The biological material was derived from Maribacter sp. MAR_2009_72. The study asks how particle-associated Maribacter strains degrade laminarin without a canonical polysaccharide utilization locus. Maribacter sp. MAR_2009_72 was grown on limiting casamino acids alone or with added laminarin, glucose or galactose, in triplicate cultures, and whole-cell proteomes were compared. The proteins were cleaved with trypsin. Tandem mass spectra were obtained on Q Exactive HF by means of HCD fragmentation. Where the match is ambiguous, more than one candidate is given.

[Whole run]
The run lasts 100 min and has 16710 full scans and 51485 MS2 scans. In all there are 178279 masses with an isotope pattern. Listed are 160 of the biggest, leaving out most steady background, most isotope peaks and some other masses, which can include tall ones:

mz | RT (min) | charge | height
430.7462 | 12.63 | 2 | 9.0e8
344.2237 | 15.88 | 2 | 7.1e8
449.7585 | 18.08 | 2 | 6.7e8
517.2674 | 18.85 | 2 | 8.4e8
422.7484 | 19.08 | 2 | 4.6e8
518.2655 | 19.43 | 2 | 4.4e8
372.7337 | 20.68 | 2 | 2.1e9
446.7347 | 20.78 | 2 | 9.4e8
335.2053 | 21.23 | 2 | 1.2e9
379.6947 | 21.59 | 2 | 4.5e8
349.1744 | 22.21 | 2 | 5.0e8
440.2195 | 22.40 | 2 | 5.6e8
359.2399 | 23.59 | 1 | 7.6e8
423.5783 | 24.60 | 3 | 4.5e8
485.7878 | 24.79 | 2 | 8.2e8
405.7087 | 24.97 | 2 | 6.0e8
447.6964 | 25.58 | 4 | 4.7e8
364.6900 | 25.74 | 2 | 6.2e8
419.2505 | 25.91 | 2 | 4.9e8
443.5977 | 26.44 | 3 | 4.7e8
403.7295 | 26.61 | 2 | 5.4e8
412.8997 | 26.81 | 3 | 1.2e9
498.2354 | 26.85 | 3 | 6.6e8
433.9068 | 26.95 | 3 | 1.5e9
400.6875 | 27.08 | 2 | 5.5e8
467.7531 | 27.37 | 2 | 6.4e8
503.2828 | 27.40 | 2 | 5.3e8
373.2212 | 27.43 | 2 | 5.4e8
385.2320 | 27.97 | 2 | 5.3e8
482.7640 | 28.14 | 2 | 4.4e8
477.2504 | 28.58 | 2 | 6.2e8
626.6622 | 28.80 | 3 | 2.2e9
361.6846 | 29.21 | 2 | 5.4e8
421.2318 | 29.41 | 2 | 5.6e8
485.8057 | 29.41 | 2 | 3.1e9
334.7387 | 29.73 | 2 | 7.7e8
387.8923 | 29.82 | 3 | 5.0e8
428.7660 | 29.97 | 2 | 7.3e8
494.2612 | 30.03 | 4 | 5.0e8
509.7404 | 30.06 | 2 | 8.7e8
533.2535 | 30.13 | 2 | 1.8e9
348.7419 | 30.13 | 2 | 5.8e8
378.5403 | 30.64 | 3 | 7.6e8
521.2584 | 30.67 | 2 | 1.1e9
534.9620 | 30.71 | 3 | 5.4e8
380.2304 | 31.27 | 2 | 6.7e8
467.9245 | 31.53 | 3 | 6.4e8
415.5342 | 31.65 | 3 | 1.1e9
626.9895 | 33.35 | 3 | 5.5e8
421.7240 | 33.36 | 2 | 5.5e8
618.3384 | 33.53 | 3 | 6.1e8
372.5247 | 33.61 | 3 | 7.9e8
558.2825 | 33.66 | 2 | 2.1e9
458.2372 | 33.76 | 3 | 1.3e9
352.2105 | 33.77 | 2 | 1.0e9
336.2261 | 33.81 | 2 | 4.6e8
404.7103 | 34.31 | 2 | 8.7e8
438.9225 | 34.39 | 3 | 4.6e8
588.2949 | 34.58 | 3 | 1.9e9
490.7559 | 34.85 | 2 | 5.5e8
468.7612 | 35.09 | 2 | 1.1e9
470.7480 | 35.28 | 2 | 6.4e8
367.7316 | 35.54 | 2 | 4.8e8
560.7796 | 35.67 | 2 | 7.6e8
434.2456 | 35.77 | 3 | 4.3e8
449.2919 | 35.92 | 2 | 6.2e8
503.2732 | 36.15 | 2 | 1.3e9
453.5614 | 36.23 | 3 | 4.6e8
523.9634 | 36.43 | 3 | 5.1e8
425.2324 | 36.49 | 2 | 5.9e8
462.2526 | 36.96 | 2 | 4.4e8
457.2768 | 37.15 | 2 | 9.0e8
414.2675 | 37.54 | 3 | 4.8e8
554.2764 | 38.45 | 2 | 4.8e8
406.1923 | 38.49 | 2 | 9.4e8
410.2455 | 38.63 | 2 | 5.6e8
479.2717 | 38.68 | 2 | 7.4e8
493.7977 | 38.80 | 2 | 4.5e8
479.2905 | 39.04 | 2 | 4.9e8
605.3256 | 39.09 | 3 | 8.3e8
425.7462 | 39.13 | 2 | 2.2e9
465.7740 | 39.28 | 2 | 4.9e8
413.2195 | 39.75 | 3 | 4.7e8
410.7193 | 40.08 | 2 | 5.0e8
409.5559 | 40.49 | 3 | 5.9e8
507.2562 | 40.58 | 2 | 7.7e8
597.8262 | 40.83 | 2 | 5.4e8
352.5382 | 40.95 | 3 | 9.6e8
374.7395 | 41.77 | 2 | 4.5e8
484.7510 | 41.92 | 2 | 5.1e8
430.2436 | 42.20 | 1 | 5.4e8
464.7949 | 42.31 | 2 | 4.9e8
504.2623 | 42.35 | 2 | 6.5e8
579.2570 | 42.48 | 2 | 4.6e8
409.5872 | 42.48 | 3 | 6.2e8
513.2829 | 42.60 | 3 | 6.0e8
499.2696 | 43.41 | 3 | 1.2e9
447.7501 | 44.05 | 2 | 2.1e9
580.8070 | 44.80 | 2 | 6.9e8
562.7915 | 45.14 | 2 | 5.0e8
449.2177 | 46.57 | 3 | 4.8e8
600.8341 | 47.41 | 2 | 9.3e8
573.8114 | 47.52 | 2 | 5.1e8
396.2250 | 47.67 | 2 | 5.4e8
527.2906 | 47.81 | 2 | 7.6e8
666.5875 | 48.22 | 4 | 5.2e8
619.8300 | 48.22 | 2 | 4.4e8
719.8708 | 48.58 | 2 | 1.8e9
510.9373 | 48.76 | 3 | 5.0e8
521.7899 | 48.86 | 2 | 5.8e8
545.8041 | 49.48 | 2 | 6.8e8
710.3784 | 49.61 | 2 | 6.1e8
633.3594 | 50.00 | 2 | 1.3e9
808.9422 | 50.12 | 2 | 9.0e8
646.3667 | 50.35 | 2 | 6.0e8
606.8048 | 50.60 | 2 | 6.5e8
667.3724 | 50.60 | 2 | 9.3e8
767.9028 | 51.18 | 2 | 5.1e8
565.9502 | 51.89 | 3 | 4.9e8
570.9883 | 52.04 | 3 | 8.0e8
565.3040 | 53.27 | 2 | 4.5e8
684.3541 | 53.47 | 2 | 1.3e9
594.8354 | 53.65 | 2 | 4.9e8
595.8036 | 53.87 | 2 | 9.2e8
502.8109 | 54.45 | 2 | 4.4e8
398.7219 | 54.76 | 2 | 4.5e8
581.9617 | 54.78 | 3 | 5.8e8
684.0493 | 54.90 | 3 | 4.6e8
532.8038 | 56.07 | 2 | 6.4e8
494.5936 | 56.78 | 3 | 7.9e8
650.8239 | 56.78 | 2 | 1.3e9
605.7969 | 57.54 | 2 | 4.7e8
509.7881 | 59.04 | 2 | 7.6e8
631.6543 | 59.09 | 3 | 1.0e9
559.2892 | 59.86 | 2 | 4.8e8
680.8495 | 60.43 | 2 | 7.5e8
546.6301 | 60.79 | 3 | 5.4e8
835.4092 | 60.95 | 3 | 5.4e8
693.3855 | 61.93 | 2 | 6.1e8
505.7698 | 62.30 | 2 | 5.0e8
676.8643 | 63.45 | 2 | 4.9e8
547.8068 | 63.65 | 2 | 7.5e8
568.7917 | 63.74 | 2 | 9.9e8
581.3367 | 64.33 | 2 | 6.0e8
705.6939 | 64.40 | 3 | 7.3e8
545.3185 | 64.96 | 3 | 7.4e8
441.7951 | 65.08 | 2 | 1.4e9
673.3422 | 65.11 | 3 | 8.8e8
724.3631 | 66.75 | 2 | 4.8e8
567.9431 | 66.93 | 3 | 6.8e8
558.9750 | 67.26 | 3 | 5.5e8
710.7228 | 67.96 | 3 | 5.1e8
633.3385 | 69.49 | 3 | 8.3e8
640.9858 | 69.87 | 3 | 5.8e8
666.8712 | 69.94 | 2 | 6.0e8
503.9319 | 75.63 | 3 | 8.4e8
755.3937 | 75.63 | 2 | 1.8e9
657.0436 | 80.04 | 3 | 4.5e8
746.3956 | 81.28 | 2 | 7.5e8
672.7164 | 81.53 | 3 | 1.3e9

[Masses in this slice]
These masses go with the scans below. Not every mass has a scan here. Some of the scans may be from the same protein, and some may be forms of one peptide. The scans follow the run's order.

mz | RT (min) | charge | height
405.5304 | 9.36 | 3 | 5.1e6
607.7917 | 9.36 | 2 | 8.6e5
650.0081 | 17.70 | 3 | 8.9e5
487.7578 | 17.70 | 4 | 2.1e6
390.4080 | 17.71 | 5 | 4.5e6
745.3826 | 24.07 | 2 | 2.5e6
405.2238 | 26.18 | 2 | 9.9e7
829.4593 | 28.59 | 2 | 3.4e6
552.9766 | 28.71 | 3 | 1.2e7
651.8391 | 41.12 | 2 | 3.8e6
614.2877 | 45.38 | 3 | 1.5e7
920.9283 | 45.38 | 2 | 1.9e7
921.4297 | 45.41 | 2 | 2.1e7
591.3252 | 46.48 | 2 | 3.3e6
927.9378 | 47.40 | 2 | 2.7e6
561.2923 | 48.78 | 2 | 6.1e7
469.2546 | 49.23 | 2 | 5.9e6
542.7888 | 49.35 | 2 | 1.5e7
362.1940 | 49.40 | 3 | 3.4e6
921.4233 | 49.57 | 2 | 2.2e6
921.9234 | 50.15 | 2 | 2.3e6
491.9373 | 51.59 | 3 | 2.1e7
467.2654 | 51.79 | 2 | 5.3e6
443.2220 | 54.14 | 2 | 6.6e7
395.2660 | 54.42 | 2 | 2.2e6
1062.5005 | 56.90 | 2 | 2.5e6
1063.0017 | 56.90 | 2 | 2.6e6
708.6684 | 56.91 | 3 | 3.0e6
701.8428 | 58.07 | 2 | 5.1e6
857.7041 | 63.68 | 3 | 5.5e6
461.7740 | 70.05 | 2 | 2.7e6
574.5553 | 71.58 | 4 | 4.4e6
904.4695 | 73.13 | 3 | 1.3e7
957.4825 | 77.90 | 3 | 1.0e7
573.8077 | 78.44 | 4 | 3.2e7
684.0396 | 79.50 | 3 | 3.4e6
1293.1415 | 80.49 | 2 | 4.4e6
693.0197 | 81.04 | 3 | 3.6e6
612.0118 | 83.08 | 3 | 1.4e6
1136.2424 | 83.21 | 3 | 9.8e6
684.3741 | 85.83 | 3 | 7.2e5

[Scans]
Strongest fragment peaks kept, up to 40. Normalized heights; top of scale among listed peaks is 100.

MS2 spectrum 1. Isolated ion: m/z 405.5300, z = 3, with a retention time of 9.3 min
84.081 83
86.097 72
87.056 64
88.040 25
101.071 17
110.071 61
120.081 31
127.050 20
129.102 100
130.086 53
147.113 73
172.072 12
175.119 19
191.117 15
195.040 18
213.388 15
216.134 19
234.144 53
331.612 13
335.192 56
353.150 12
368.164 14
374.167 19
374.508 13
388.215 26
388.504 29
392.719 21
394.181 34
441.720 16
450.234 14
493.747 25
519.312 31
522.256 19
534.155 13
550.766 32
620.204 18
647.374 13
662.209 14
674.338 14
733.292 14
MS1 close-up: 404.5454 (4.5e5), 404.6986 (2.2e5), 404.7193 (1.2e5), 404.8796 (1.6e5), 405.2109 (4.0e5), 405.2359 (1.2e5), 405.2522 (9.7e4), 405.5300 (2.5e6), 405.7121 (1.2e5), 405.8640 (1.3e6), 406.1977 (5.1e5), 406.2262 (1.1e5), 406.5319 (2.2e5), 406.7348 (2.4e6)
Candidates, best first:
  NGGSDHQIATSK - near certain
Protein: M42 family metallopeptidase (V1I91_12650, A0ABU7IVF2, Maribacter cobaltidurans)
Peaks accounted for: {"y1-H2O": 129.10, "imm. K-NH3": 84.08, "y1": 147.11, "imm. L/I": 86.10, "a1": 87.06, "imm. H": 110.07, "y3": 335.19, "y2": 234.14, "y1-NH3": 130.09, "y11++": 550.77, "y5": 519.31, "y4-H2O": 388.22, "y9++": 493.75, "imm. D": 88.04, "y7++": 392.72, "y2-H2O": 216.13, "y10++": 522.26, "imm. Q": 101.07, "y8-NH3++": 441.72, "y8++": 450.23, "y6": 647.37, "b2": 172.07}

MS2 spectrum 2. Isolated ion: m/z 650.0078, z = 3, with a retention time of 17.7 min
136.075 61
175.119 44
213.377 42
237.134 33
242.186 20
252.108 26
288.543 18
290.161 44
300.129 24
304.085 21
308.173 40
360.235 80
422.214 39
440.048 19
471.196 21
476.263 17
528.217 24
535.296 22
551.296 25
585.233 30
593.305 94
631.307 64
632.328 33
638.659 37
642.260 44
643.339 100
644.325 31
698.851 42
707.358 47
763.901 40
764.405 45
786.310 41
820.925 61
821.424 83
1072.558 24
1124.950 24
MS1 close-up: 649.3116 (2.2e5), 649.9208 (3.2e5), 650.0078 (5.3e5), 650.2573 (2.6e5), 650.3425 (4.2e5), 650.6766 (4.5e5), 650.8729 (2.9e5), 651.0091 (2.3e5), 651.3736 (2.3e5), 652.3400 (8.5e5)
Candidates, best first:
  GLHNLQPAEGSVNRDGKR - very likely
Peaks accounted for: {"y12++": 643.34, "b12-H2O++": 593.31, "y15++ isotope": 821.42, "y3": 360.24, "y15++": 820.93, "y13++": 707.36, "y14++ isotope": 764.41, "y1": 175.12, "b3-H2O": 290.16, "y13-NH3++": 698.85, "b3": 308.17, "y14++": 763.90, "b4": 422.21, "p-NH3+++": 644.33, "internal HN": 252.11, "b5": 535.30}

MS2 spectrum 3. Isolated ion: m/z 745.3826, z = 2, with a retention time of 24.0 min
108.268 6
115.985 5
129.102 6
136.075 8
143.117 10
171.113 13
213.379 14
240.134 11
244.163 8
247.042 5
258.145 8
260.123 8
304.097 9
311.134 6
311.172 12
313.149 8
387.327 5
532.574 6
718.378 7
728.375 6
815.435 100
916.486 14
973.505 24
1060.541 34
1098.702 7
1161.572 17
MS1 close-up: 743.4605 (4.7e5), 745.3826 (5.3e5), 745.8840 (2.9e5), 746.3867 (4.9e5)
Candidates, best first:
  AVSATSGTPGSTANIR - near certain
Peaks accounted for: {"y8": 815.44, "y11": 1060.54, "y10": 973.51, "y12": 1161.57, "y9": 916.49, "b2": 171.11, "b4-H2O": 311.17, "b3-H2O": 240.13, "a2": 143.12, "b3": 258.15, "internal SAT": 260.12, "internal GTPG": 313.15, "y7": 718.38}

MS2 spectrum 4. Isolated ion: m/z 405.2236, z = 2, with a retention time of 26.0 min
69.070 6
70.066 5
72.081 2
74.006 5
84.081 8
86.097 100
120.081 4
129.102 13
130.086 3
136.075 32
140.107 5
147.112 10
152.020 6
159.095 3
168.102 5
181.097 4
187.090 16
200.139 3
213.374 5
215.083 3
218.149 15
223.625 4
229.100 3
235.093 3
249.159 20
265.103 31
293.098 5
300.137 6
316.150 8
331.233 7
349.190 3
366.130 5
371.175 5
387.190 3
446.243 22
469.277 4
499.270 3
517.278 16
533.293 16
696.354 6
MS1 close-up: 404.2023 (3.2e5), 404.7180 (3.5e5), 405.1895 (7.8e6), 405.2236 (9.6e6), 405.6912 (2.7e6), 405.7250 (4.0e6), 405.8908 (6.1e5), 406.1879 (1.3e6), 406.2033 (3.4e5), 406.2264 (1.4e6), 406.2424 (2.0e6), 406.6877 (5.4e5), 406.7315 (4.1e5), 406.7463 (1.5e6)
Candidates, best first:
  IYSDLAK - likely
  LYSDIAK - long shot
Leucine and isoleucine cannot be told apart here.
Protein: ATPase family associated with various cellular activities (AAA) (SAMN05192545_1404, A0ABY0UCC7, Maribacter dokdonensis)
Fragments explained for the first candidate: {"imm. L/I": 86.10, "imm. Y": 136.08, "a2": 249.16, "y5": 533.29, "y2": 218.15, "y1-H2O": 129.10, "y1": 147.11, "imm. K-NH3": 84.08, "internal SDL": 316.15, "y3": 331.23, "y6": 696.35, "internal YSD": 366.13, "y1-NH3": 130.09, "y2-H2O": 200.14}

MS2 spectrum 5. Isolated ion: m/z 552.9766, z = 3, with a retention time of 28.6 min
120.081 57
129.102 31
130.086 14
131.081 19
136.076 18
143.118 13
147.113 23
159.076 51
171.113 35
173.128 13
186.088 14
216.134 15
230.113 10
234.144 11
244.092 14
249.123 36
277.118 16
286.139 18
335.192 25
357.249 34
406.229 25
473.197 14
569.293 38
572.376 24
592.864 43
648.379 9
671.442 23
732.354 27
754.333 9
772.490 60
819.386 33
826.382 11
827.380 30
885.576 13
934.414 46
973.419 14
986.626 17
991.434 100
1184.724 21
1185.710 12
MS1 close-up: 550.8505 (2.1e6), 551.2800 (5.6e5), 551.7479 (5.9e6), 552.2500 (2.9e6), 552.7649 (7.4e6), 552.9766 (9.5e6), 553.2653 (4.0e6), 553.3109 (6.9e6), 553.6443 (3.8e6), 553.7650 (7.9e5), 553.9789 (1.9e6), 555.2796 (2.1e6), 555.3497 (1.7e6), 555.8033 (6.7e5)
Candidates, best first:
  TGANEPTTITVSKPIK - near certain
Peaks accounted for: {"y7": 772.49, "b2": 159.08, "y11++": 592.86, "y3": 357.25, "y1-H2O": 129.10, "y5": 572.38, "y1": 147.11, "y6": 671.44, "y11": 1184.72, "a2": 131.08, "y9": 986.63, "b5": 473.20, "y1-NH3": 130.09, "y8": 885.58, "b3": 230.11, "b8-H2O": 754.33, "y12-H2O++": 648.38}

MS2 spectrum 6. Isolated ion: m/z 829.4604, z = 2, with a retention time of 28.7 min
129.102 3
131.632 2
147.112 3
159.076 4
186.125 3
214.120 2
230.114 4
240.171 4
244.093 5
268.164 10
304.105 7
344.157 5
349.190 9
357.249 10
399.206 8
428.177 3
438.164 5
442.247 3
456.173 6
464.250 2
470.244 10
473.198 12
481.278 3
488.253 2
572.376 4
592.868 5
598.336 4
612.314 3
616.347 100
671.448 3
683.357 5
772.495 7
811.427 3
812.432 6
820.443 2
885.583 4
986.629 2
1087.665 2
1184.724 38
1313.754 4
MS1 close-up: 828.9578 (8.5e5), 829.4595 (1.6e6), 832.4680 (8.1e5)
Candidates, best first:
  TGANEPTTITVSKPIK via the M+1 peak - near certain
Peaks accounted for: {"y11": 1184.72, "b5": 473.20, "y3": 357.25, "y7": 772.50, "b5-NH3": 456.17, "b4": 344.16, "y11++": 592.87, "b2": 159.08, "y12": 1313.75, "b3": 230.11, "y5": 572.38, "y8": 885.58, "y1-H2O": 129.10, "y1": 147.11, "y6": 671.45, "p-NH3++": 820.44, "y9": 986.63, "y10": 1087.67}

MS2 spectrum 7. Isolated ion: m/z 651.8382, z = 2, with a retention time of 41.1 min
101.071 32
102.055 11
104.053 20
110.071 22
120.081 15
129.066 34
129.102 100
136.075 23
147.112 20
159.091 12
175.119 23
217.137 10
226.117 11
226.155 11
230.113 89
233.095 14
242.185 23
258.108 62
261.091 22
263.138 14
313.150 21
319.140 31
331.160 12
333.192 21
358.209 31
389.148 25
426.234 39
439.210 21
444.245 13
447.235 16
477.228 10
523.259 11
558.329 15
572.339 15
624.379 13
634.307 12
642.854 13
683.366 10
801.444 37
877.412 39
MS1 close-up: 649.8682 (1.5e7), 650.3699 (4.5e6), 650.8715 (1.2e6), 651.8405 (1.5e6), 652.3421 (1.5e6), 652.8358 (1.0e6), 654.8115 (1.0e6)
Candidates, best first:
  GAEMITQTIKPN - near certain
Protein: M42 family metallopeptidase (V1I91_12650, A0ABU7IVF2, Maribacter cobaltidurans)
Peaks accounted for: {"y2": 230.11, "b3": 258.11, "y7": 801.44, "b2": 129.07, "a2": 101.07, "y3": 358.21, "b4": 389.15, "internal TQT-H2O": 313.15, "imm. M": 104.05, "y5": 572.34, "internal ITQT": 444.25, "internal TQT": 331.16, "imm. E": 102.06, "y6-NH3": 683.37}

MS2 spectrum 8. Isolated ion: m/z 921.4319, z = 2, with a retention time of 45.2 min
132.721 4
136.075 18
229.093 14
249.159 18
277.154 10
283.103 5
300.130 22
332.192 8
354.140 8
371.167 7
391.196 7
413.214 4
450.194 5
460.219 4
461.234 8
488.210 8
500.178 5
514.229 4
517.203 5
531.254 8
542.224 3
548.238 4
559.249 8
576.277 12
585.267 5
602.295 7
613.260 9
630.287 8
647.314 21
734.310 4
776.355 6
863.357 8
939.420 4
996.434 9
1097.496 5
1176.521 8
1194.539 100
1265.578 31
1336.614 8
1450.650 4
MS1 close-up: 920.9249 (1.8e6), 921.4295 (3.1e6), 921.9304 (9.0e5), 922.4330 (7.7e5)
Candidates, best first:
  YLNNAAPTGYEWEGQK via the M+1 peak - near certain
Protein: M42 family metallopeptidase (V1I91_12650, A0ABU7IVF2, Maribacter cobaltidurans)
Peaks accounted for: {"b11": 1194.54, "y11": 1265.58, "internal NNA": 300.13, "b6": 647.31, "imm. Y": 136.08, "a2": 249.16, "internal NN": 229.09, "b5": 576.28, "b2": 277.15, "y8": 996.43, "y3": 332.19, "b6-NH3": 630.29, "y4": 461.23, "y12": 1336.61, "b5-NH3": 559.25, "b11-H2O": 1176.52, "b4-NH3": 488.21, "internal NNAA": 371.17, "b3": 391.20, "y6": 776.36, "y9": 1097.50, "internal LNNA": 413.21, "y13": 1450.65, "y7": 939.42, "internal PTGYEW": 734.31}

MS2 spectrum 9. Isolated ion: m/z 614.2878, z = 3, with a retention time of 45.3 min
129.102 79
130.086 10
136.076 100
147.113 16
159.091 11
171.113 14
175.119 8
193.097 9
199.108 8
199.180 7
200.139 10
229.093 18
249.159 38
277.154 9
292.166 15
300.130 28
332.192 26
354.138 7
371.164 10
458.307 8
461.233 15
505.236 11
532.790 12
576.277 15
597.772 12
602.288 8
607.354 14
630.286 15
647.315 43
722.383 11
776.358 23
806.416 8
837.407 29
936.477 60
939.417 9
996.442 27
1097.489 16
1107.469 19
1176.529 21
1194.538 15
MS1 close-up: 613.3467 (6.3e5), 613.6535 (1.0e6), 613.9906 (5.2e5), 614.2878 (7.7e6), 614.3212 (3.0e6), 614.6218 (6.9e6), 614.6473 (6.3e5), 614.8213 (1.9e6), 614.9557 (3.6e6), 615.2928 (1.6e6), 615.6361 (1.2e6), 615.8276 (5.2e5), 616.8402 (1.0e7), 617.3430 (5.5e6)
Candidates, best first:
  YLNNAAPTGYEWEGQK - near certain
Protein: M42 family metallopeptidase (V1I91_12650, A0ABU7IVF2, Maribacter cobaltidurans)
Peaks accounted for: {"imm. Y": 136.08, "y1-H2O": 129.10, "b6": 647.32, "a2": 249.16, "internal NNA": 300.13, "y8": 996.44, "y3": 332.19, "y6": 776.36, "b11-H2O": 1176.53, "internal NN": 229.09, "y9": 1097.49, "y1": 147.11, "y4": 461.23, "b5": 576.28, "b6-NH3": 630.29, "b11": 1194.54, "internal PT-CO": 171.11, "y10++": 597.77, "imm. W": 159.09, "b4": 505.24, "internal NNAA": 371.16, "y1-NH3": 130.09, "y7": 939.42, "b2": 277.15, "internal PT": 199.11}

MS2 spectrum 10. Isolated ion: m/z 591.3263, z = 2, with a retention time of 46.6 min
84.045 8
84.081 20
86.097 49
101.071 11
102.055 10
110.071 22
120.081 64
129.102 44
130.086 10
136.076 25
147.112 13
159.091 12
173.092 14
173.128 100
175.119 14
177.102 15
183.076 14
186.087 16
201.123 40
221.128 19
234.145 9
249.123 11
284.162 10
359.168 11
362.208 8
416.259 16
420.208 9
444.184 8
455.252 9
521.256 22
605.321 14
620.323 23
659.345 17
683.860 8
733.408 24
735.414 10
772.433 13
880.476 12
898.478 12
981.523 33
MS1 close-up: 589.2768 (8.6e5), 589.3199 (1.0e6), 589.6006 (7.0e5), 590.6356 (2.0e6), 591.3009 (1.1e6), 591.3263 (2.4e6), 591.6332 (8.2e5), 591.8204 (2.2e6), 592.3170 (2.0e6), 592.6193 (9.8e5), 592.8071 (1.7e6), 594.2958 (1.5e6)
Candidates, best first:
  TVTFLVTGESK - near certain
Peaks accounted for: {"a2": 173.13, "imm. F": 120.08, "imm. L/I": 86.10, "y1-H2O": 129.10, "b2": 201.12, "y9": 981.52, "y7": 733.41, "y6": 620.32, "y5": 521.26, "imm. K-NH3": 84.08, "internal TF-CO": 221.13, "y1": 147.11, "y8": 880.48, "internal TF": 249.12, "y1-NH3": 130.09, "b3-H2O": 284.16, "imm. E": 102.06, "y2": 234.15, "y4": 420.21, "internal TFL": 362.21, "imm. E-H2O": 84.05}

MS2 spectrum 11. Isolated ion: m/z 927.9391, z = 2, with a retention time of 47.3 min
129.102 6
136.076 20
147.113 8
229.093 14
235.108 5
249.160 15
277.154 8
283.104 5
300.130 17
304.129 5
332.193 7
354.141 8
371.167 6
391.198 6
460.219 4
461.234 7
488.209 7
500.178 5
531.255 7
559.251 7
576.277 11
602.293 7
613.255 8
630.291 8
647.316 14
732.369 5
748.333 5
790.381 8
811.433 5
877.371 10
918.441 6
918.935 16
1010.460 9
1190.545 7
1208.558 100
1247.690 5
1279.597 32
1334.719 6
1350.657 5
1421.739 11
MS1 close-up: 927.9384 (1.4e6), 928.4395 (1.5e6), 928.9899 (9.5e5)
Against scan 9, the neutral mass is about 14.02 Da heavier. Recurring here: that scan's b2, b5, b6, y1, y3 and y4. Shifted by that mass: scan 9's b11 to 1208.56, y6 to 790.38, y8 to 1010.46.
Candidates, best first:
  YLNNAAPTGYE(me)WEGQK - very likely
Protein: M42 family metallopeptidase (V1I91_12650, A0ABU7IVF2, Maribacter cobaltidurans)
Peaks accounted for: {"b11": 1208.56, "y11": 1279.60, "imm. Y": 136.08, "internal NNA": 300.13, "p-H2O++": 918.94, "a2": 249.16, "internal NN": 229.09, "b6": 647.32, "b5": 576.28, "y8": 1010.46, "y1": 147.11, "b6-NH3": 630.29, "y6": 790.38, "b2": 277.15, "y3": 332.19, "y4": 461.23, "b11-H2O": 1190.55, "b4-NH3": 488.21, "b5-NH3": 559.25, "y1-H2O": 129.10, "internal NNAA": 371.17, "b3": 391.20, "internal PTGYE(me)W": 748.33}

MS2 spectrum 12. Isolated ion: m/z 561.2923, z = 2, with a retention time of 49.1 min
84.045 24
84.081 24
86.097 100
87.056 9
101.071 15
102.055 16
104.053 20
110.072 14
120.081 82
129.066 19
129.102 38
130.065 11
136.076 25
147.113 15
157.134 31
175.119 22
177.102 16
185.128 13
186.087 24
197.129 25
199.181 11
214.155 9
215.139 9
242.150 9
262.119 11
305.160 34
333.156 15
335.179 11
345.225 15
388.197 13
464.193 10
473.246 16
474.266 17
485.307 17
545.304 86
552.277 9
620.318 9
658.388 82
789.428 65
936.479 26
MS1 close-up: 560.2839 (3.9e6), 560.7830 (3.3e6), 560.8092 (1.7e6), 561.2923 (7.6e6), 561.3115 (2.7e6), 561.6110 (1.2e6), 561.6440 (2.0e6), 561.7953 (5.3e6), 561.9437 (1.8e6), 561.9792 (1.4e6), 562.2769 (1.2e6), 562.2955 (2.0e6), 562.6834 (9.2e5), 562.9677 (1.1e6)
Candidates, best first:
  AGGFMIAEVAR - near certain
Protein: a variant or close relative of M42 family metallopeptidase (V1I91_12650, A0ABU7IVF2, Maribacter cobaltidurans)
Peaks accounted for: {"imm. L/I": 86.10, "y5": 545.30, "y6": 658.39, "imm. F": 120.08, "y7": 789.43, "a4": 305.16, "internal IA-CO": 157.13, "imm. E-H2O": 84.05, "b3": 186.09, "y1": 175.12, "imm. M": 104.05, "b2": 129.07, "y4": 474.27, "imm. E": 102.06, "b4": 333.16, "a2": 101.07, "y3": 345.23, "internal IA": 185.13, "internal GGF": 262.12, "b5": 464.19}

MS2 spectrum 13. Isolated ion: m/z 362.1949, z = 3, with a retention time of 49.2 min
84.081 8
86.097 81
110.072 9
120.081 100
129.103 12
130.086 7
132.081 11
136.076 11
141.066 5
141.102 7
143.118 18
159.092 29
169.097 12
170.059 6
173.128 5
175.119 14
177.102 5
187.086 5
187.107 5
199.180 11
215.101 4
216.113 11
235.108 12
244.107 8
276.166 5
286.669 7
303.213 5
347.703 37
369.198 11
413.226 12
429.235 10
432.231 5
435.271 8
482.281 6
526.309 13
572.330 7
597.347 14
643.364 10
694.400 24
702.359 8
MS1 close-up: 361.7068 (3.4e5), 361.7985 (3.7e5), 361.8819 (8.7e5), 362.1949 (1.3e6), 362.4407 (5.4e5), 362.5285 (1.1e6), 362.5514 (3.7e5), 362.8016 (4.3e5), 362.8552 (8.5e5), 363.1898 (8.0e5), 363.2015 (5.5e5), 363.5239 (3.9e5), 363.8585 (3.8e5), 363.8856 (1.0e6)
Candidates, best first:
  FGWPAIHTR - near certain
Protein: M42 family metallopeptidase (V1I91_12650, A0ABU7IVF2, Maribacter cobaltidurans)
Peaks accounted for: {"imm. F": 120.08, "imm. L/I": 86.10, "y6++": 347.70, "imm. W": 159.09, "y6": 694.40, "y5": 597.35, "y1": 175.12, "y4": 526.31, "internal PA": 169.10, "y3": 413.23, "internal GW-CO": 216.11, "imm. H": 110.07, "internal GW": 244.11, "internal PA-CO": 141.10, "a2": 177.10, "y2": 276.17, "b2-H2O": 187.09, "y7-NH3++": 432.23}

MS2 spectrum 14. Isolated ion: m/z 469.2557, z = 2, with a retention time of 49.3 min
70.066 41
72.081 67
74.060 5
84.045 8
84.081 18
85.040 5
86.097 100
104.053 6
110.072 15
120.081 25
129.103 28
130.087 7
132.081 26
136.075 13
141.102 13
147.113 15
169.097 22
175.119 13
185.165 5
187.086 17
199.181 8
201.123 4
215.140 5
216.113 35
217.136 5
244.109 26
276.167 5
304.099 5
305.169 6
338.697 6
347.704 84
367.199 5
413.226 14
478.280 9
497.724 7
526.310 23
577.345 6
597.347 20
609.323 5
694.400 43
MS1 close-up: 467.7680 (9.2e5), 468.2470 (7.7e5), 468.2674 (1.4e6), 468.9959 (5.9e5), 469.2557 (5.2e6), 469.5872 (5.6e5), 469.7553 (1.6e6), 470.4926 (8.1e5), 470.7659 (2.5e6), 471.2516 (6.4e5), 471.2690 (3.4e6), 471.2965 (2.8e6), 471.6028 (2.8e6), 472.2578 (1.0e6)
Compared with scan 13, this peptide measures about 147.07 Da lighter. The peaks in common include scan 13's y1, y2, y3, y4, y5, y6 and y6++.
Candidates, best first:
  GWPAIHTR - near certain
Protein: M42 family metallopeptidase (V1I91_12650, A0ABU7IVF2, Maribacter cobaltidurans)
Peaks accounted for: {"imm. L/I": 86.10, "y6++": 347.70, "y6": 694.40, "imm. P": 70.07, "a2": 216.11, "b2": 244.11, "y4": 526.31, "internal PA": 169.10, "y5": 597.35, "imm. H": 110.07, "y3": 413.23, "y1": 175.12, "internal PA-CO": 141.10, "y6-H2O++": 338.70, "y2": 276.17, "imm. T": 74.06}

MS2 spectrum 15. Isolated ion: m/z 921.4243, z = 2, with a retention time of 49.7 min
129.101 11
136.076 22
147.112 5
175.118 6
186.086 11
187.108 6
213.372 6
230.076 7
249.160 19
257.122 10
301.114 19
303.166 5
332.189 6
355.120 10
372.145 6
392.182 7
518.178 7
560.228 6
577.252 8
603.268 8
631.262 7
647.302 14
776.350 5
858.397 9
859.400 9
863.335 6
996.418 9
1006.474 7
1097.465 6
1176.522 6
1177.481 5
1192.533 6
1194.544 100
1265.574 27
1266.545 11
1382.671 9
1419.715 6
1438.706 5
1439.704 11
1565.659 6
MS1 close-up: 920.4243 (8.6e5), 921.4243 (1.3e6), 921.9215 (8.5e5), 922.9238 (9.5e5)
Compared with scan 9, the neutral mass is about 0.99 Da heavier. The peaks in common include that scan's y1, y3, y6 and y9.
Candidates, best first:
  YLN(deam)NAAPTGYEWEGQK - very likely
Protein: M42 family metallopeptidase (V1I91_12650, A0ABU7IVF2, Maribacter cobaltidurans)
Peaks accounted for: {"y10": 1194.54, "y11": 1265.57, "imm. Y": 136.08, "internal N(deam)NA": 301.11, "a2": 249.16, "y5": 647.30, "y1-H2O": 129.10, "internal NA": 186.09, "internal NAA": 257.12, "y8": 996.42, "b5": 577.25, "internal N(deam)N": 230.08, "b3": 392.18, "b6-NH3": 631.26, "y3": 332.19, "b5-NH3": 560.23, "y14": 1565.66, "y10-H2O": 1176.52, "y9": 1097.47, "y6": 776.35, "y1": 147.11}

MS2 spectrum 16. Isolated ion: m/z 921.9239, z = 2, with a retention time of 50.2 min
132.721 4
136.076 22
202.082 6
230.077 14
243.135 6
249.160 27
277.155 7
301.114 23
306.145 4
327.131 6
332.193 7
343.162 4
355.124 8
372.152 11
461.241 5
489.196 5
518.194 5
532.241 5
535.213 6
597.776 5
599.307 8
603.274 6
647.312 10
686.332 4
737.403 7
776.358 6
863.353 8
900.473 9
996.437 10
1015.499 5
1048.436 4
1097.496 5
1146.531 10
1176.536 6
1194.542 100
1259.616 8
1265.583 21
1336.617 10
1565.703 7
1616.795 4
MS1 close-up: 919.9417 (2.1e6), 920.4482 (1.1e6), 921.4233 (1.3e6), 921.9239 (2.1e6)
Candidates, best first:
  YLNN(deam)AAPTGYEWEGQK via the M+1 peak - toss-up
  YLN(deam)NAAPTGYEWEGQK via the M+1 peak - toss-up
Protein: M42 family metallopeptidase (V1I91_12650, A0ABU7IVF2, Maribacter cobaltidurans)
Fragments explained for the first candidate: {"y10": 1194.54, "a2": 249.16, "internal NN(deam)A": 301.11, "imm. Y": 136.08, "y11": 1265.58, "internal NN(deam)": 230.08, "internal NN(deam)AA": 372.15, "y12": 1336.62, "y5": 647.31, "y8": 996.44, "b2": 277.16, "y3": 332.19, "y14": 1565.70, "y6": 776.36, "y10-H2O": 1176.54, "internal NN(deam)-CO": 202.08, "b4-NH3": 489.20, "y4": 461.24, "y10++": 597.78, "y9": 1097.50, "internal LNN(deam)": 343.16}

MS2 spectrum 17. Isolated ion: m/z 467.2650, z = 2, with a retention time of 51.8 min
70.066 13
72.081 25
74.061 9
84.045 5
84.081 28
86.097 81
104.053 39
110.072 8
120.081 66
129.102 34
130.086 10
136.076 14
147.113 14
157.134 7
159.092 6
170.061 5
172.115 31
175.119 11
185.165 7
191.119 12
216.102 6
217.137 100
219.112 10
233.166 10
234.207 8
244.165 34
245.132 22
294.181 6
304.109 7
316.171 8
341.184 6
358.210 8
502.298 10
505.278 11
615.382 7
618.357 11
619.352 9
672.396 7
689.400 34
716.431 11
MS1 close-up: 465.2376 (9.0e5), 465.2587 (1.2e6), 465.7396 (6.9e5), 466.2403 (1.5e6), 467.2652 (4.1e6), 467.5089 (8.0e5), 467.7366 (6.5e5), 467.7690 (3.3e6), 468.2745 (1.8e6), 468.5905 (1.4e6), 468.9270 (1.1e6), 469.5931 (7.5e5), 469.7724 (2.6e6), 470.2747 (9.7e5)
Candidates, best first:
  MLALFNPK - near certain
Peaks accounted for: {"a2": 217.14, "imm. L/I": 86.10, "imm. F": 120.08, "imm. M": 104.05, "y6": 689.40, "y1-H2O": 129.10, "y2": 244.17, "imm. K-NH3": 84.08, "b2": 245.13, "y1": 147.11, "imm. P": 70.07, "y4": 505.28, "y5": 618.36, "y1-NH3": 130.09, "y3": 358.21, "b3": 316.17, "y3-NH3": 341.18}

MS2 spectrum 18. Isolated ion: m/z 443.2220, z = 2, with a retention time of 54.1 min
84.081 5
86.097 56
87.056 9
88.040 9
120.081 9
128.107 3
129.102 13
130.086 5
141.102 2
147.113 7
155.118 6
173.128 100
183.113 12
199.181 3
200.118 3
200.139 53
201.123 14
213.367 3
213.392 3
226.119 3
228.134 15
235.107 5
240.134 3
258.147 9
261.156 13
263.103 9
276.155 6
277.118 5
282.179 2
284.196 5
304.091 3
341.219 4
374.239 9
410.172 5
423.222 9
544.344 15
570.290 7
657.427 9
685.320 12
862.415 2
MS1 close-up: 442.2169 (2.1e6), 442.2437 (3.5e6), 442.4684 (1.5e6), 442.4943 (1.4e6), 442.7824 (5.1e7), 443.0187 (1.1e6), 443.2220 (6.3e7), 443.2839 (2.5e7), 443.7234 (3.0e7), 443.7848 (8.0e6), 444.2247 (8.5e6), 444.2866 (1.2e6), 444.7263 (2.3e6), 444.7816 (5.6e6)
Candidates, best first:
  SLDFFEK - near certain
Protein: M42 family metallopeptidase (V1I91_12650, A0ABU7IVF2, Maribacter cobaltidurans)
Peaks accounted for: {"a2": 173.13, "imm. L/I": 86.10, "b2": 201.12, "y1-H2O": 129.10, "b2-H2O": 183.11, "y5": 685.32, "internal DF": 263.10, "imm. F": 120.08, "y3": 423.22, "y2-H2O": 258.15, "imm. D": 88.04, "y1": 147.11, "y4": 570.29, "y2": 276.16, "internal DFF": 410.17, "y1-NH3": 130.09, "internal DF-CO": 235.11, "imm. K-NH3": 84.08, "internal FE": 277.12}
Apparently also in the isolation window: NLLGILNK (2+), giving b2 228.13, y2 261.16, b3 341.22, y3 374.24, y5 544.34, y6 657.43

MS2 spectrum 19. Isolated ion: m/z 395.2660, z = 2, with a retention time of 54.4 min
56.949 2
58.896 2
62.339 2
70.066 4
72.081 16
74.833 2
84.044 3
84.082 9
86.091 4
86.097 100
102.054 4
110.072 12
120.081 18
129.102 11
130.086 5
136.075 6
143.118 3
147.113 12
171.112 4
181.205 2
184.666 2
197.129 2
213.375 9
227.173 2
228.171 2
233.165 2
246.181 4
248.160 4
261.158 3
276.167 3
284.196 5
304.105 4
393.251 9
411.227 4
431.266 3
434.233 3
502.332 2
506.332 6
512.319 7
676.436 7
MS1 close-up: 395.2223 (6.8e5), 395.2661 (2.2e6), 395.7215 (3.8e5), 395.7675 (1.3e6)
Candidates, best first:
  LGLIFVK - near certain
Protein: ATPase family associated with various cellular activities (AAA) (SAMN05192545_1404, A0ABY0UCC7, Maribacter dokdonensis)
Peaks accounted for: {"imm. L/I": 86.10, "imm. F": 120.08, "imm. V": 72.08, "y1": 147.11, "y1-H2O": 129.10, "imm. K-NH3": 84.08, "y3": 393.25, "y6": 676.44, "y4": 506.33, "b3": 284.20, "y1-NH3": 130.09, "y2": 246.18, "b2": 171.11, "internal GLIF": 431.27, "a2": 143.12, "internal IF": 261.16, "internal LI": 227.17, "internal IF-CO": 233.17, "y2-H2O": 228.17}

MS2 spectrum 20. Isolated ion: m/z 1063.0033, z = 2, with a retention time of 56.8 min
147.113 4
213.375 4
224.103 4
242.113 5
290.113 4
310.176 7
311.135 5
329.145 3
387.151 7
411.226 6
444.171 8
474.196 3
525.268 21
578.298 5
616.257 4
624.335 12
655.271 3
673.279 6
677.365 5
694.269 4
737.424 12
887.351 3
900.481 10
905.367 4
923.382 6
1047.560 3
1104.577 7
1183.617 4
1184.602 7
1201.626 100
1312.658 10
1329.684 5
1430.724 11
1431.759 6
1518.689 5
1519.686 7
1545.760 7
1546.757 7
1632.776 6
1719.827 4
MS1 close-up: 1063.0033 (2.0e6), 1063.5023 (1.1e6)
Candidates, best first:
  YSGPSSDTQPGFYLVNTYK via the M+1 peak - near certain
Peaks accounted for: {"y10": 1201.63, "y4": 525.27, "y5": 624.34, "y6": 737.42, "y12": 1430.72, "y11-NH3": 1312.66, "y7": 900.48, "y10-NH3": 1184.60, "y13 isotope": 1546.76, "y9": 1104.58, "y2": 310.18, "internal PSSD": 387.15, "y13": 1545.76, "y3": 411.23, "b9": 923.38, "y14": 1632.78, "y11": 1329.68, "internal PGFYLV": 677.37, "internal PGFYL": 578.30, "internal SGP": 242.11, "y10-H2O": 1183.62, "b9-H2O": 905.37, "internal PSSDTQ": 616.26, "b7": 694.27, "internal SGP-H2O": 224.10, "b3-H2O": 290.11, "y1": 147.11, "y15": 1719.83, "y8": 1047.56, "internal SGPS": 329.15, "b5-H2O": 474.20}

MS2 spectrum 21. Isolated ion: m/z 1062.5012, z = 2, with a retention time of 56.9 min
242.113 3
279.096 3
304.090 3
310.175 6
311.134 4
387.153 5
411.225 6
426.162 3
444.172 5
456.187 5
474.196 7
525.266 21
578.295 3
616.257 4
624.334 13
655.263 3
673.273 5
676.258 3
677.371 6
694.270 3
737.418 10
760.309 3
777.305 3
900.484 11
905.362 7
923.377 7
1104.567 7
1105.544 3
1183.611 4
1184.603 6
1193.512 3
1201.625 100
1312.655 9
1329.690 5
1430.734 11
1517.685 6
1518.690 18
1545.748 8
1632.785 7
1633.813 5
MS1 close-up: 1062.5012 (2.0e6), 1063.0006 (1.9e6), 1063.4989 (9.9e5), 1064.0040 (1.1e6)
Candidates, best first:
  YSGPSSDTQPGFYLVNTYK - near certain
Peaks accounted for: {"y10": 1201.63, "y4": 525.27, "y5": 624.33, "y7": 900.48, "y12": 1430.73, "y6": 737.42, "y11-NH3": 1312.66, "y13": 1545.75, "b9-H2O": 905.36, "b5-H2O": 474.20, "b9": 923.38, "y14": 1632.79, "y9": 1104.57, "y10-NH3": 1184.60, "y2": 310.18, "y3": 411.23, "internal PSSD": 387.15, "y11": 1329.69, "y10-H2O": 1183.61, "internal PSSDTQ": 616.26, "b8-H2O": 777.31, "internal PGFYL": 578.30, "b7": 694.27, "internal SGP": 242.11, "b7-H2O": 676.26}

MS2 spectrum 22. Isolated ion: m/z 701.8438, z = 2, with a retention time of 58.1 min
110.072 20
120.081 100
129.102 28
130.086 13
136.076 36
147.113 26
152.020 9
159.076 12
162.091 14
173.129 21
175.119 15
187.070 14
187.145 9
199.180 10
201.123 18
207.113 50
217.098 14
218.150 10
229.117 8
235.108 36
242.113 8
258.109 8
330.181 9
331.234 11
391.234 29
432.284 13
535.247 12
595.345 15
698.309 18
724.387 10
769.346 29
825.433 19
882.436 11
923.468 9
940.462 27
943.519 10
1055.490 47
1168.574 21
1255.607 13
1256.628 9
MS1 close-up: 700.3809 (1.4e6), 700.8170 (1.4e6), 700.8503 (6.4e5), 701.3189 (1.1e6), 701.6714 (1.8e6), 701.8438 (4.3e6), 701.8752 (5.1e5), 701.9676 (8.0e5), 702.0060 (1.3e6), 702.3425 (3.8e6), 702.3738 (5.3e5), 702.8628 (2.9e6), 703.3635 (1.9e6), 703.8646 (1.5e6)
Candidates, best first:
  FSLN(deam)DTEYTLAK - near certain
Peaks accounted for: {"imm. F": 120.08, "a2": 207.11, "y9": 1055.49, "imm. Y": 136.08, "b2": 235.11, "y1-H2O": 129.10, "y8": 940.46, "y1": 147.11, "y10": 1168.57, "y7": 825.43, "y2-NH3": 201.12, "y5": 595.35, "b2-H2O": 217.10, "y4": 432.28, "y11": 1255.61, "y1-NH3": 130.09, "y3": 331.23, "y6": 724.39, "y2": 218.15, "b3-H2O": 330.18, "internal LN(deam)": 229.12}

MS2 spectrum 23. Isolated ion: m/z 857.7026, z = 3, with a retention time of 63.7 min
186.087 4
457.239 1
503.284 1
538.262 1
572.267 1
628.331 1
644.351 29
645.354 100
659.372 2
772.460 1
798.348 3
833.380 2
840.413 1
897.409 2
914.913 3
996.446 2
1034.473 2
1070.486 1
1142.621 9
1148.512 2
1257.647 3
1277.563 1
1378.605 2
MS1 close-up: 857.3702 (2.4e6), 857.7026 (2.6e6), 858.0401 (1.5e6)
Candidates, best first:
  ANMDFYYSSLTENHVMEAYER via the M+1 peak - very likely
Peaks accounted for: {"b2": 186.09, "y6": 798.35, "y15++": 914.91, "y11": 1378.61, "y14++": 833.38, "y7": 897.41, "y16++": 996.45, "y9": 1148.51, "y8": 1034.47, "y10": 1277.56, "y4": 538.26}

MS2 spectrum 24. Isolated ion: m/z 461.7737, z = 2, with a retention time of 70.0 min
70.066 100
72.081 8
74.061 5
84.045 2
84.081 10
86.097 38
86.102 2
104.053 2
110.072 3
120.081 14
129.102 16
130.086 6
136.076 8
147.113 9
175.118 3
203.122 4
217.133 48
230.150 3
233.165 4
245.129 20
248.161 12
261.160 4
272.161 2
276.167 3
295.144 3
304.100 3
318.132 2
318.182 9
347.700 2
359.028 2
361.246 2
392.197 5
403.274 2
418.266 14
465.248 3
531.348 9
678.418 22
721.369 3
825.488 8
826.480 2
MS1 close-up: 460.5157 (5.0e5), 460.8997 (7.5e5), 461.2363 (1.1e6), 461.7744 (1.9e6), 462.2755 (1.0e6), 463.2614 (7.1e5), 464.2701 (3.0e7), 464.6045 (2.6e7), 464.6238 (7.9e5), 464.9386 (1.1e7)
Candidates, best first:
  PFFIGLTK - near certain
Peaks accounted for: {"imm. P": 70.07, "a2": 217.13, "imm. L/I": 86.10, "y6": 678.42, "b2": 245.13, "y1-H2O": 129.10, "y4": 418.27, "imm. F": 120.08, "y2": 248.16, "imm. K-NH3": 84.08, "y5": 531.35, "internal FIG": 318.18, "y1": 147.11, "y7": 825.49, "y1-NH3": 130.09, "b3": 392.20, "imm. T": 74.06, "internal FI": 261.16, "internal FI-CO": 233.17, "internal FF": 295.14, "y2-H2O": 230.15, "internal FFIG": 465.25, "y3": 361.25, "internal GLT": 272.16}

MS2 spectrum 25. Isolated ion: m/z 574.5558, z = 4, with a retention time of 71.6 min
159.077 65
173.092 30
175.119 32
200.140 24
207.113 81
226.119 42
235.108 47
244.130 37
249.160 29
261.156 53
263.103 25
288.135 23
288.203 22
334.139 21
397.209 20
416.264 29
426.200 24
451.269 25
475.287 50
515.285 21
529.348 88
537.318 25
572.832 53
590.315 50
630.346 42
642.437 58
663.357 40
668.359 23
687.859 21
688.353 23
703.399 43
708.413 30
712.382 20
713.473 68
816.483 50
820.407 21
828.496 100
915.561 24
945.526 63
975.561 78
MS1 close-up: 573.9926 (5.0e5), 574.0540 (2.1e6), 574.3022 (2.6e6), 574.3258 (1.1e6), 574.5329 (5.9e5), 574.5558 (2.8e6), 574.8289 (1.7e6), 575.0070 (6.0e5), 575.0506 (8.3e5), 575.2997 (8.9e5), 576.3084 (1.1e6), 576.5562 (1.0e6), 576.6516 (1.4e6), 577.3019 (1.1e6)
Candidates, best first:
  ASFSADKLVDN(deam)AKELLDTLNK via the M+2 peak - very likely
Peaks accounted for: {"internal SF-CO": 207.11, "b2": 159.08, "y8": 945.53, "y2": 261.16, "y10++": 572.83, "y4": 475.29, "y7": 816.48, "y5": 590.32, "internal SF": 235.11, "y6": 703.40, "y11++": 630.35, "y18+++": 663.36, "y2-NH3": 244.13, "y9++": 537.32, "internal AK": 200.14, "b3-H2O": 288.14, "y12++": 687.86, "y19+++": 712.38}

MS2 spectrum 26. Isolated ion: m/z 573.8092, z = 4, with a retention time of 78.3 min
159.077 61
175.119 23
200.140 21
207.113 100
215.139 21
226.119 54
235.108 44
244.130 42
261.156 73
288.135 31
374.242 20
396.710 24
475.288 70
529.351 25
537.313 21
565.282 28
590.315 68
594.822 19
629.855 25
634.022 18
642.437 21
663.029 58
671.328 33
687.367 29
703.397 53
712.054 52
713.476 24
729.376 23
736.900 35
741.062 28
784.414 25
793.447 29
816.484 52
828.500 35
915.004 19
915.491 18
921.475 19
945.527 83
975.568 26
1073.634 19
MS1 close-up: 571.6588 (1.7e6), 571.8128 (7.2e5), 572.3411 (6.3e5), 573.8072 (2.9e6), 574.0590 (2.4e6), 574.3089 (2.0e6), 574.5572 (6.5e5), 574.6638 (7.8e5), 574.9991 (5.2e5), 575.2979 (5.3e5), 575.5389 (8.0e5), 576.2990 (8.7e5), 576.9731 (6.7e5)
Candidates, best first:
  ASFSADKLVDNAKELLDTLNK - near certain
Peaks accounted for: {"internal SF-CO": 207.11, "y8": 945.53, "y2": 261.16, "y4": 475.29, "y5": 590.32, "b2": 159.08, "y18+++": 663.03, "y6": 703.40, "y19+++": 712.05, "y7": 816.48, "internal SF": 235.11, "y2-NH3": 244.13, "y13++": 736.90, "b3-H2O": 288.14, "y14++": 793.45, "y12++": 687.37, "y20+++": 741.06, "y11++": 629.86, "internal AK": 200.14, "internal TL": 215.14, "y9++": 537.31, "y3": 374.24, "y16++": 915.00, "y17+++": 634.02}

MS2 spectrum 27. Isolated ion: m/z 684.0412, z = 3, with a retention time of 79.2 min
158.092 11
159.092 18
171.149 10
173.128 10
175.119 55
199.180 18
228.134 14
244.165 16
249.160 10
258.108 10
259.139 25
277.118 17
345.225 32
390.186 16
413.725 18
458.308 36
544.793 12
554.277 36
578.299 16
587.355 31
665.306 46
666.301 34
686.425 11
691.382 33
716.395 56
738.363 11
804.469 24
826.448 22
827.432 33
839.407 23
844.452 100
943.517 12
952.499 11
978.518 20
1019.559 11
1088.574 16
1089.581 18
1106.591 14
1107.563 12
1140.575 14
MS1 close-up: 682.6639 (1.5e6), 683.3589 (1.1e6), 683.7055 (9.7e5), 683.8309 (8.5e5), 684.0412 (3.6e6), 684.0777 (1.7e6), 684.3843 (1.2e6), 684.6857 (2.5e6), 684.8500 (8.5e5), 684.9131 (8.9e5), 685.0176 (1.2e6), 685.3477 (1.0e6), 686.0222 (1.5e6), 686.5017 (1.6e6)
Candidates, best first:
  LPFGLYITNSVQEEIGLR via the M+1 peak - near certain
Protein: M42 family metallopeptidase (V1I91_12650, A0ABU7IVF2, Maribacter cobaltidurans)
Peaks accounted for: {"y7": 844.45, "y6": 716.40, "y1": 175.12, "y4": 458.31, "b6": 691.38, "y7-NH3": 827.43, "y3": 345.23, "y5": 587.36, "b7": 804.47, "y7-H2O": 826.45, "y7-H2O++": 413.73, "b10-H2O isotope": 1089.58, "b10-H2O": 1088.57, "internal PFGLY": 578.30, "b10": 1106.59, "internal VQ": 228.13, "y8": 943.52, "y1-NH3": 158.09, "b9": 1019.56, "internal QE": 258.11}

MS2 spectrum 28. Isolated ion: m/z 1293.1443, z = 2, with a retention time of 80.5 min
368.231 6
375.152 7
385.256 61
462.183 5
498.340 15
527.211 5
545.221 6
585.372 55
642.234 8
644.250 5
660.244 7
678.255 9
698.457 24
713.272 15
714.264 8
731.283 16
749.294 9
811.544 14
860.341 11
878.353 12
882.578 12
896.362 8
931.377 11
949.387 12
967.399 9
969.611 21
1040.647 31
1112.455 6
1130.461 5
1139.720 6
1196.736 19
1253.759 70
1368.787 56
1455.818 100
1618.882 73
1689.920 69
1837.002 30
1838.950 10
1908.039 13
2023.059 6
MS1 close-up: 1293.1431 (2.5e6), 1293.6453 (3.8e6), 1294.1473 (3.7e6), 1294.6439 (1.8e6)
Candidates, best first:
  STGTDTDAFAYSN(deam)GGVASALISLPLR - near certain
Protein: a variant or close relative of M42 family metallopeptidase (V1I91_12650, A0ABU7IVF2, Maribacter cobaltidurans)
Peaks accounted for: {"y15": 1455.82, "y16": 1618.88, "y13": 1253.76, "y17": 1689.92, "y3": 385.26, "y14": 1368.79, "y5": 585.37, "y10": 1040.65, "y18": 1837.00, "y6": 698.46, "y9": 969.61, "y12": 1196.74, "b8-H2O": 731.28, "y4": 498.34, "y7": 811.54, "y19": 1908.04, "b9-H2O": 878.35, "y8": 882.58, "b10-H2O": 949.39, "b8": 749.29, "b10": 967.40, "b7": 678.26, "b9": 896.36, "internal TGTD": 375.15, "b7-H2O": 660.24, "y11": 1139.72, "y20": 2023.06, "b6-H2O": 545.22, "b11-H2O": 1112.46, "y3-NH3": 368.23, "b11": 1130.46, "b5": 462.18}

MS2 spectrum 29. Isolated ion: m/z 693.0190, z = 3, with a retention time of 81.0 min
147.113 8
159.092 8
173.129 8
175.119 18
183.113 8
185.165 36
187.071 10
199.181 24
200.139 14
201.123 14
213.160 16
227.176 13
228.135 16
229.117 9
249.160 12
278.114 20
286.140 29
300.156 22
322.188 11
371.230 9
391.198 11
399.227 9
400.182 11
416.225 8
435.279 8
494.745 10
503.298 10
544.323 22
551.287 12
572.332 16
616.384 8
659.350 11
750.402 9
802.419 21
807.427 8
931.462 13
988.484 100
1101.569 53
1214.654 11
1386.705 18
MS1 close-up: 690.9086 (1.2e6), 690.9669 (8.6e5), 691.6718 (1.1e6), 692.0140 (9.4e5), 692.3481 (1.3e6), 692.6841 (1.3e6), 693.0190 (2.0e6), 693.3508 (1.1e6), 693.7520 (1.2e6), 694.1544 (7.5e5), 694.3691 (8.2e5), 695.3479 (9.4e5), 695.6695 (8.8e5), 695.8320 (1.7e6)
Candidates, best first:
  ADIYNLGDIIGETEHLFR via the M+1 peak - near certain
Protein: ATPase family associated with various cellular activities (AAA) (SAMN05192545_1404, A0ABY0UCC7, Maribacter dokdonensis)
Peaks accounted for: {"y8": 988.48, "y9": 1101.57, "internal LGD": 286.14, "internal II-CO": 199.18, "b3": 300.16, "y6": 802.42, "internal YN": 278.11, "y12": 1386.71, "y1": 175.12, "y4": 572.33, "internal NL": 228.14, "internal DI-CO": 201.12, "internal NL-CO": 200.14, "y7": 931.46, "internal II": 227.18, "y9++": 551.29, "internal NLGD": 400.18, "y10": 1214.65, "y2": 322.19, "internal IYN": 391.20, "b2": 187.07, "y8++": 494.75, "internal LGDI": 399.23, "y13++": 750.40, "internal DI": 229.12, "y14++": 807.43}

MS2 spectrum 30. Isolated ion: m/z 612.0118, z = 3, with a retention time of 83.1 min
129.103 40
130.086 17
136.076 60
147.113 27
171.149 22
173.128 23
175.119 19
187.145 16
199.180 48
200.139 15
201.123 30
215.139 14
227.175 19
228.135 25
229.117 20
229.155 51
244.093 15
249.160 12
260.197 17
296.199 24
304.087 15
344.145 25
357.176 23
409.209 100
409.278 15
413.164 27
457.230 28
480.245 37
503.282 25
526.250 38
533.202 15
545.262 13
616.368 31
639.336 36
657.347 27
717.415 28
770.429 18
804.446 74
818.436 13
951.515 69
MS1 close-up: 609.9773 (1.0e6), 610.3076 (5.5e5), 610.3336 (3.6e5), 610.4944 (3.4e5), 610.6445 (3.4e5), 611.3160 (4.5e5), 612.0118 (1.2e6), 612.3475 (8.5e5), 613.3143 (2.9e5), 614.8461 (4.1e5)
Candidates, best first:
  IIDDISLIFSTINELK - near certain
Protein: ATPase family associated with various cellular activities (AAA) (SAMN05192545_1404, A0ABY0UCC7, Maribacter dokdonensis)
Peaks accounted for: {"y7": 804.45, "y8": 951.52, "a2": 199.18, "y1-H2O": 129.10, "b6-H2O": 639.34, "y5": 616.37, "y6": 717.42, "b4": 457.23, "b6": 657.35, "y1": 147.11, "internal IDD": 344.15, "y4": 503.28, "internal INE": 357.18, "b2": 227.18, "b7": 770.43, "y1-NH3": 130.09, "y2": 260.20}

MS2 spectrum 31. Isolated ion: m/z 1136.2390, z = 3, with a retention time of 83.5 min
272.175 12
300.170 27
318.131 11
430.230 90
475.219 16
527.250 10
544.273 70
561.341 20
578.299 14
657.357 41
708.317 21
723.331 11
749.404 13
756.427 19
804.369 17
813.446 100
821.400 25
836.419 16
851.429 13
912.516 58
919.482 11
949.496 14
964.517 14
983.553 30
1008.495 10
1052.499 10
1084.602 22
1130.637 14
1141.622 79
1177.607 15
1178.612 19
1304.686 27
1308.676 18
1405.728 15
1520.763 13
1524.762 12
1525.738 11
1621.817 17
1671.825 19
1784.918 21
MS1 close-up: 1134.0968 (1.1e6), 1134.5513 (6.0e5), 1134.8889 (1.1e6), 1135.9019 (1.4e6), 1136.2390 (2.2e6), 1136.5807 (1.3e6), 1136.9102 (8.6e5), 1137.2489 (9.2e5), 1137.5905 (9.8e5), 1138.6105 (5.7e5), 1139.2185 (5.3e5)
Candidates, best first:
  LWMNYLKPYVDTFITDTYGTAVGVINPDAK via the M+1 peak - very likely
Peaks accounted for: {"y8": 813.45, "y4": 430.23, "y12": 1141.62, "y5": 544.27, "y9": 912.52, "y6": 657.36, "y10": 983.55, "b2": 300.17, "y13": 1304.69, "b6": 821.40, "y11": 1084.60, "b5": 708.32, "b14": 1784.92, "y7": 756.43, "b13": 1671.83, "b10": 1308.68, "b6-NH3": 804.37, "y16": 1621.82, "internal PYVD": 475.22, "b13++": 836.42, "y14": 1405.73, "b7": 949.50, "y15": 1520.76, "a2": 272.18, "b12": 1524.76, "internal PYVDTF": 723.33, "internal TDT": 318.13, "b4-H2O": 527.25}

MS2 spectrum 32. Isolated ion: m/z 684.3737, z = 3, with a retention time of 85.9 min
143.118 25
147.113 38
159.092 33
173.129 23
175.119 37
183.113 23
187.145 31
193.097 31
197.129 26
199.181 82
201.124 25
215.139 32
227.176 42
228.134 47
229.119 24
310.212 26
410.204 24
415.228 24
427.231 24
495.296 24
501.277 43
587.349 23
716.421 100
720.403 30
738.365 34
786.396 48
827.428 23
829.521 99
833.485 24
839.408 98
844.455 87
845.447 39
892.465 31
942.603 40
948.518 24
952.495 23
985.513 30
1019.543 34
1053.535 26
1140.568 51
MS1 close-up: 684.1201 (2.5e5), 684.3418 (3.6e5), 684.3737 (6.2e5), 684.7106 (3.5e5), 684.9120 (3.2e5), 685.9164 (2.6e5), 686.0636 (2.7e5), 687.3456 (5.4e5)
Candidates, best first:
  LPFGLYITNSVQEEIGLR via the M+2 peak - likely
Protein: M42 family metallopeptidase (V1I91_12650, A0ABU7IVF2, Maribacter cobaltidurans), if the peptide is right
Peaks accounted for: {"y7": 844.46, "y1": 175.12, "b9": 1019.54, "b4": 415.23, "y5": 587.35, "y7-NH3": 827.43}

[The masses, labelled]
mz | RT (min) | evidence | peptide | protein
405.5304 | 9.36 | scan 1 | NGGSDHQIATSK | M42 family metallopeptidase (A0ABU7IVF2)
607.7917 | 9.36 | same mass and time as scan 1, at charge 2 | NGGSDHQIATSK | M42 family metallopeptidase (A0ABU7IVF2)
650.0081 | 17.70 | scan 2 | GLHNLQPAEGSVNRDGKR | -
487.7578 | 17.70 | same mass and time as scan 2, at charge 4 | GLHNLQPAEGSVNRDGKR | -
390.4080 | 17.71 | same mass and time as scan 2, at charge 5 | GLHNLQPAEGSVNRDGKR | -
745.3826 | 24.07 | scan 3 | AVSATSGTPGSTANIR | -
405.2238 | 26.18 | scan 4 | IYSDLAK (I or L uncertain) | ATPase family associated with various cellular activities (AAA) (A0ABY0UCC7)
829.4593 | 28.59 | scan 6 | TGANEPTTITVSKPIK via the M+1 peak | -
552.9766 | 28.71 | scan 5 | TGANEPTTITVSKPIK | -
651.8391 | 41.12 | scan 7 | GAEMITQTIKPN | M42 family metallopeptidase (A0ABU7IVF2)
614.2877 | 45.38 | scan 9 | YLNNAAPTGYEWEGQK | M42 family metallopeptidase (A0ABU7IVF2)
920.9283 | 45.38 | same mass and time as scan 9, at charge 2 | YLNNAAPTGYEWEGQK | M42 family metallopeptidase (A0ABU7IVF2)
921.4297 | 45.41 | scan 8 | YLNNAAPTGYEWEGQK via the M+1 peak | M42 family metallopeptidase (A0ABU7IVF2)
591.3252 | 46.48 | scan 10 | TVTFLVTGESK | -
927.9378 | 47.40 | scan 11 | YLNNAAPTGYE(me)WEGQK | M42 family metallopeptidase (A0ABU7IVF2)
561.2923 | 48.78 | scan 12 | AGGFMIAEVAR | a variant or close relative of M42 family metallopeptidase (A0ABU7IVF2)
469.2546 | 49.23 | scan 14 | GWPAIHTR | M42 family metallopeptidase (A0ABU7IVF2)
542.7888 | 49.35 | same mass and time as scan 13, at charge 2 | FGWPAIHTR | M42 family metallopeptidase (A0ABU7IVF2)
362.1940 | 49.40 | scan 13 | FGWPAIHTR | M42 family metallopeptidase (A0ABU7IVF2)
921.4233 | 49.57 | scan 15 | YLN(deam)NAAPTGYEWEGQK | M42 family metallopeptidase (A0ABU7IVF2)
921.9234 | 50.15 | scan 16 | YLNN(deam)AAPTGYEWEGQK via the M+1 peak (uncertain) | M42 family metallopeptidase (A0ABU7IVF2)
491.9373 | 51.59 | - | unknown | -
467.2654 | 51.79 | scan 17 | MLALFNPK | -
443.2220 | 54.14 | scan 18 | SLDFFEK | M42 family metallopeptidase (A0ABU7IVF2)
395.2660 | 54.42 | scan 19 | LGLIFVK | ATPase family associated with various cellular activities (AAA) (A0ABY0UCC7)
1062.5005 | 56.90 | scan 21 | YSGPSSDTQPGFYLVNTYK | -
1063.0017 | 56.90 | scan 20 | YSGPSSDTQPGFYLVNTYK via the M+1 peak | -
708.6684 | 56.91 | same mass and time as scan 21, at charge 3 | YSGPSSDTQPGFYLVNTYK | -
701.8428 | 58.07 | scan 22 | FSLN(deam)DTEYTLAK | -
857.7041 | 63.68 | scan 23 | ANMDFYYSSLTENHVMEAYER via the M+1 peak | -
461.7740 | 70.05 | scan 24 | PFFIGLTK | -
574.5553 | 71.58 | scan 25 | ASFSADKLVDN(deam)AKELLDTLNK via the M+2 peak | -
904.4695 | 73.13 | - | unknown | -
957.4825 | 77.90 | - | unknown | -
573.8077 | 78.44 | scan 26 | ASFSADKLVDNAKELLDTLNK | -
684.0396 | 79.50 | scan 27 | LPFGLYITNSVQEEIGLR via the M+1 peak | M42 family metallopeptidase (A0ABU7IVF2)
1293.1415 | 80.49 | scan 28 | STGTDTDAFAYSN(deam)GGVASALISLPLR | a variant or close relative of M42 family metallopeptidase (A0ABU7IVF2)
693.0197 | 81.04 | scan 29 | ADIYNLGDIIGETEHLFR via the M+1 peak | ATPase family associated with various cellular activities (AAA) (A0ABY0UCC7)
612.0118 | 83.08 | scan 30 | IIDDISLIFSTINELK | ATPase family associated with various cellular activities (AAA) (A0ABY0UCC7)
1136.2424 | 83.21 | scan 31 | LWMNYLKPYVDTFITDTYGTAVGVINPDAK via the M+1 peak | -
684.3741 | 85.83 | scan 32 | LPFGLYITNSVQEEIGLR via the M+2 peak (uncertain) | M42 family metallopeptidase (A0ABU7IVF2), if the peptide is right

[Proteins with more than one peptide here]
- Scans 1, 7, 8, 9, 11, 12, 13, 14, 15, 16, 18, 27 and 28: 9 peptides of M42 family metallopeptidase (V1I91_12650, A0ABU7IVF2, Maribacter cobaltidurans) or of its close relatives. Scan 32 may belong here too.
- Scans 4, 19, 29 and 30: 4 peptides of ATPase family associated with various cellular activities (AAA) (SAMN05192545_1404, A0ABY0UCC7, Maribacter dokdonensis). These scans cover residues 454-460, 651-666, 1288-1294 and 1406-1423 of its 1629 residues.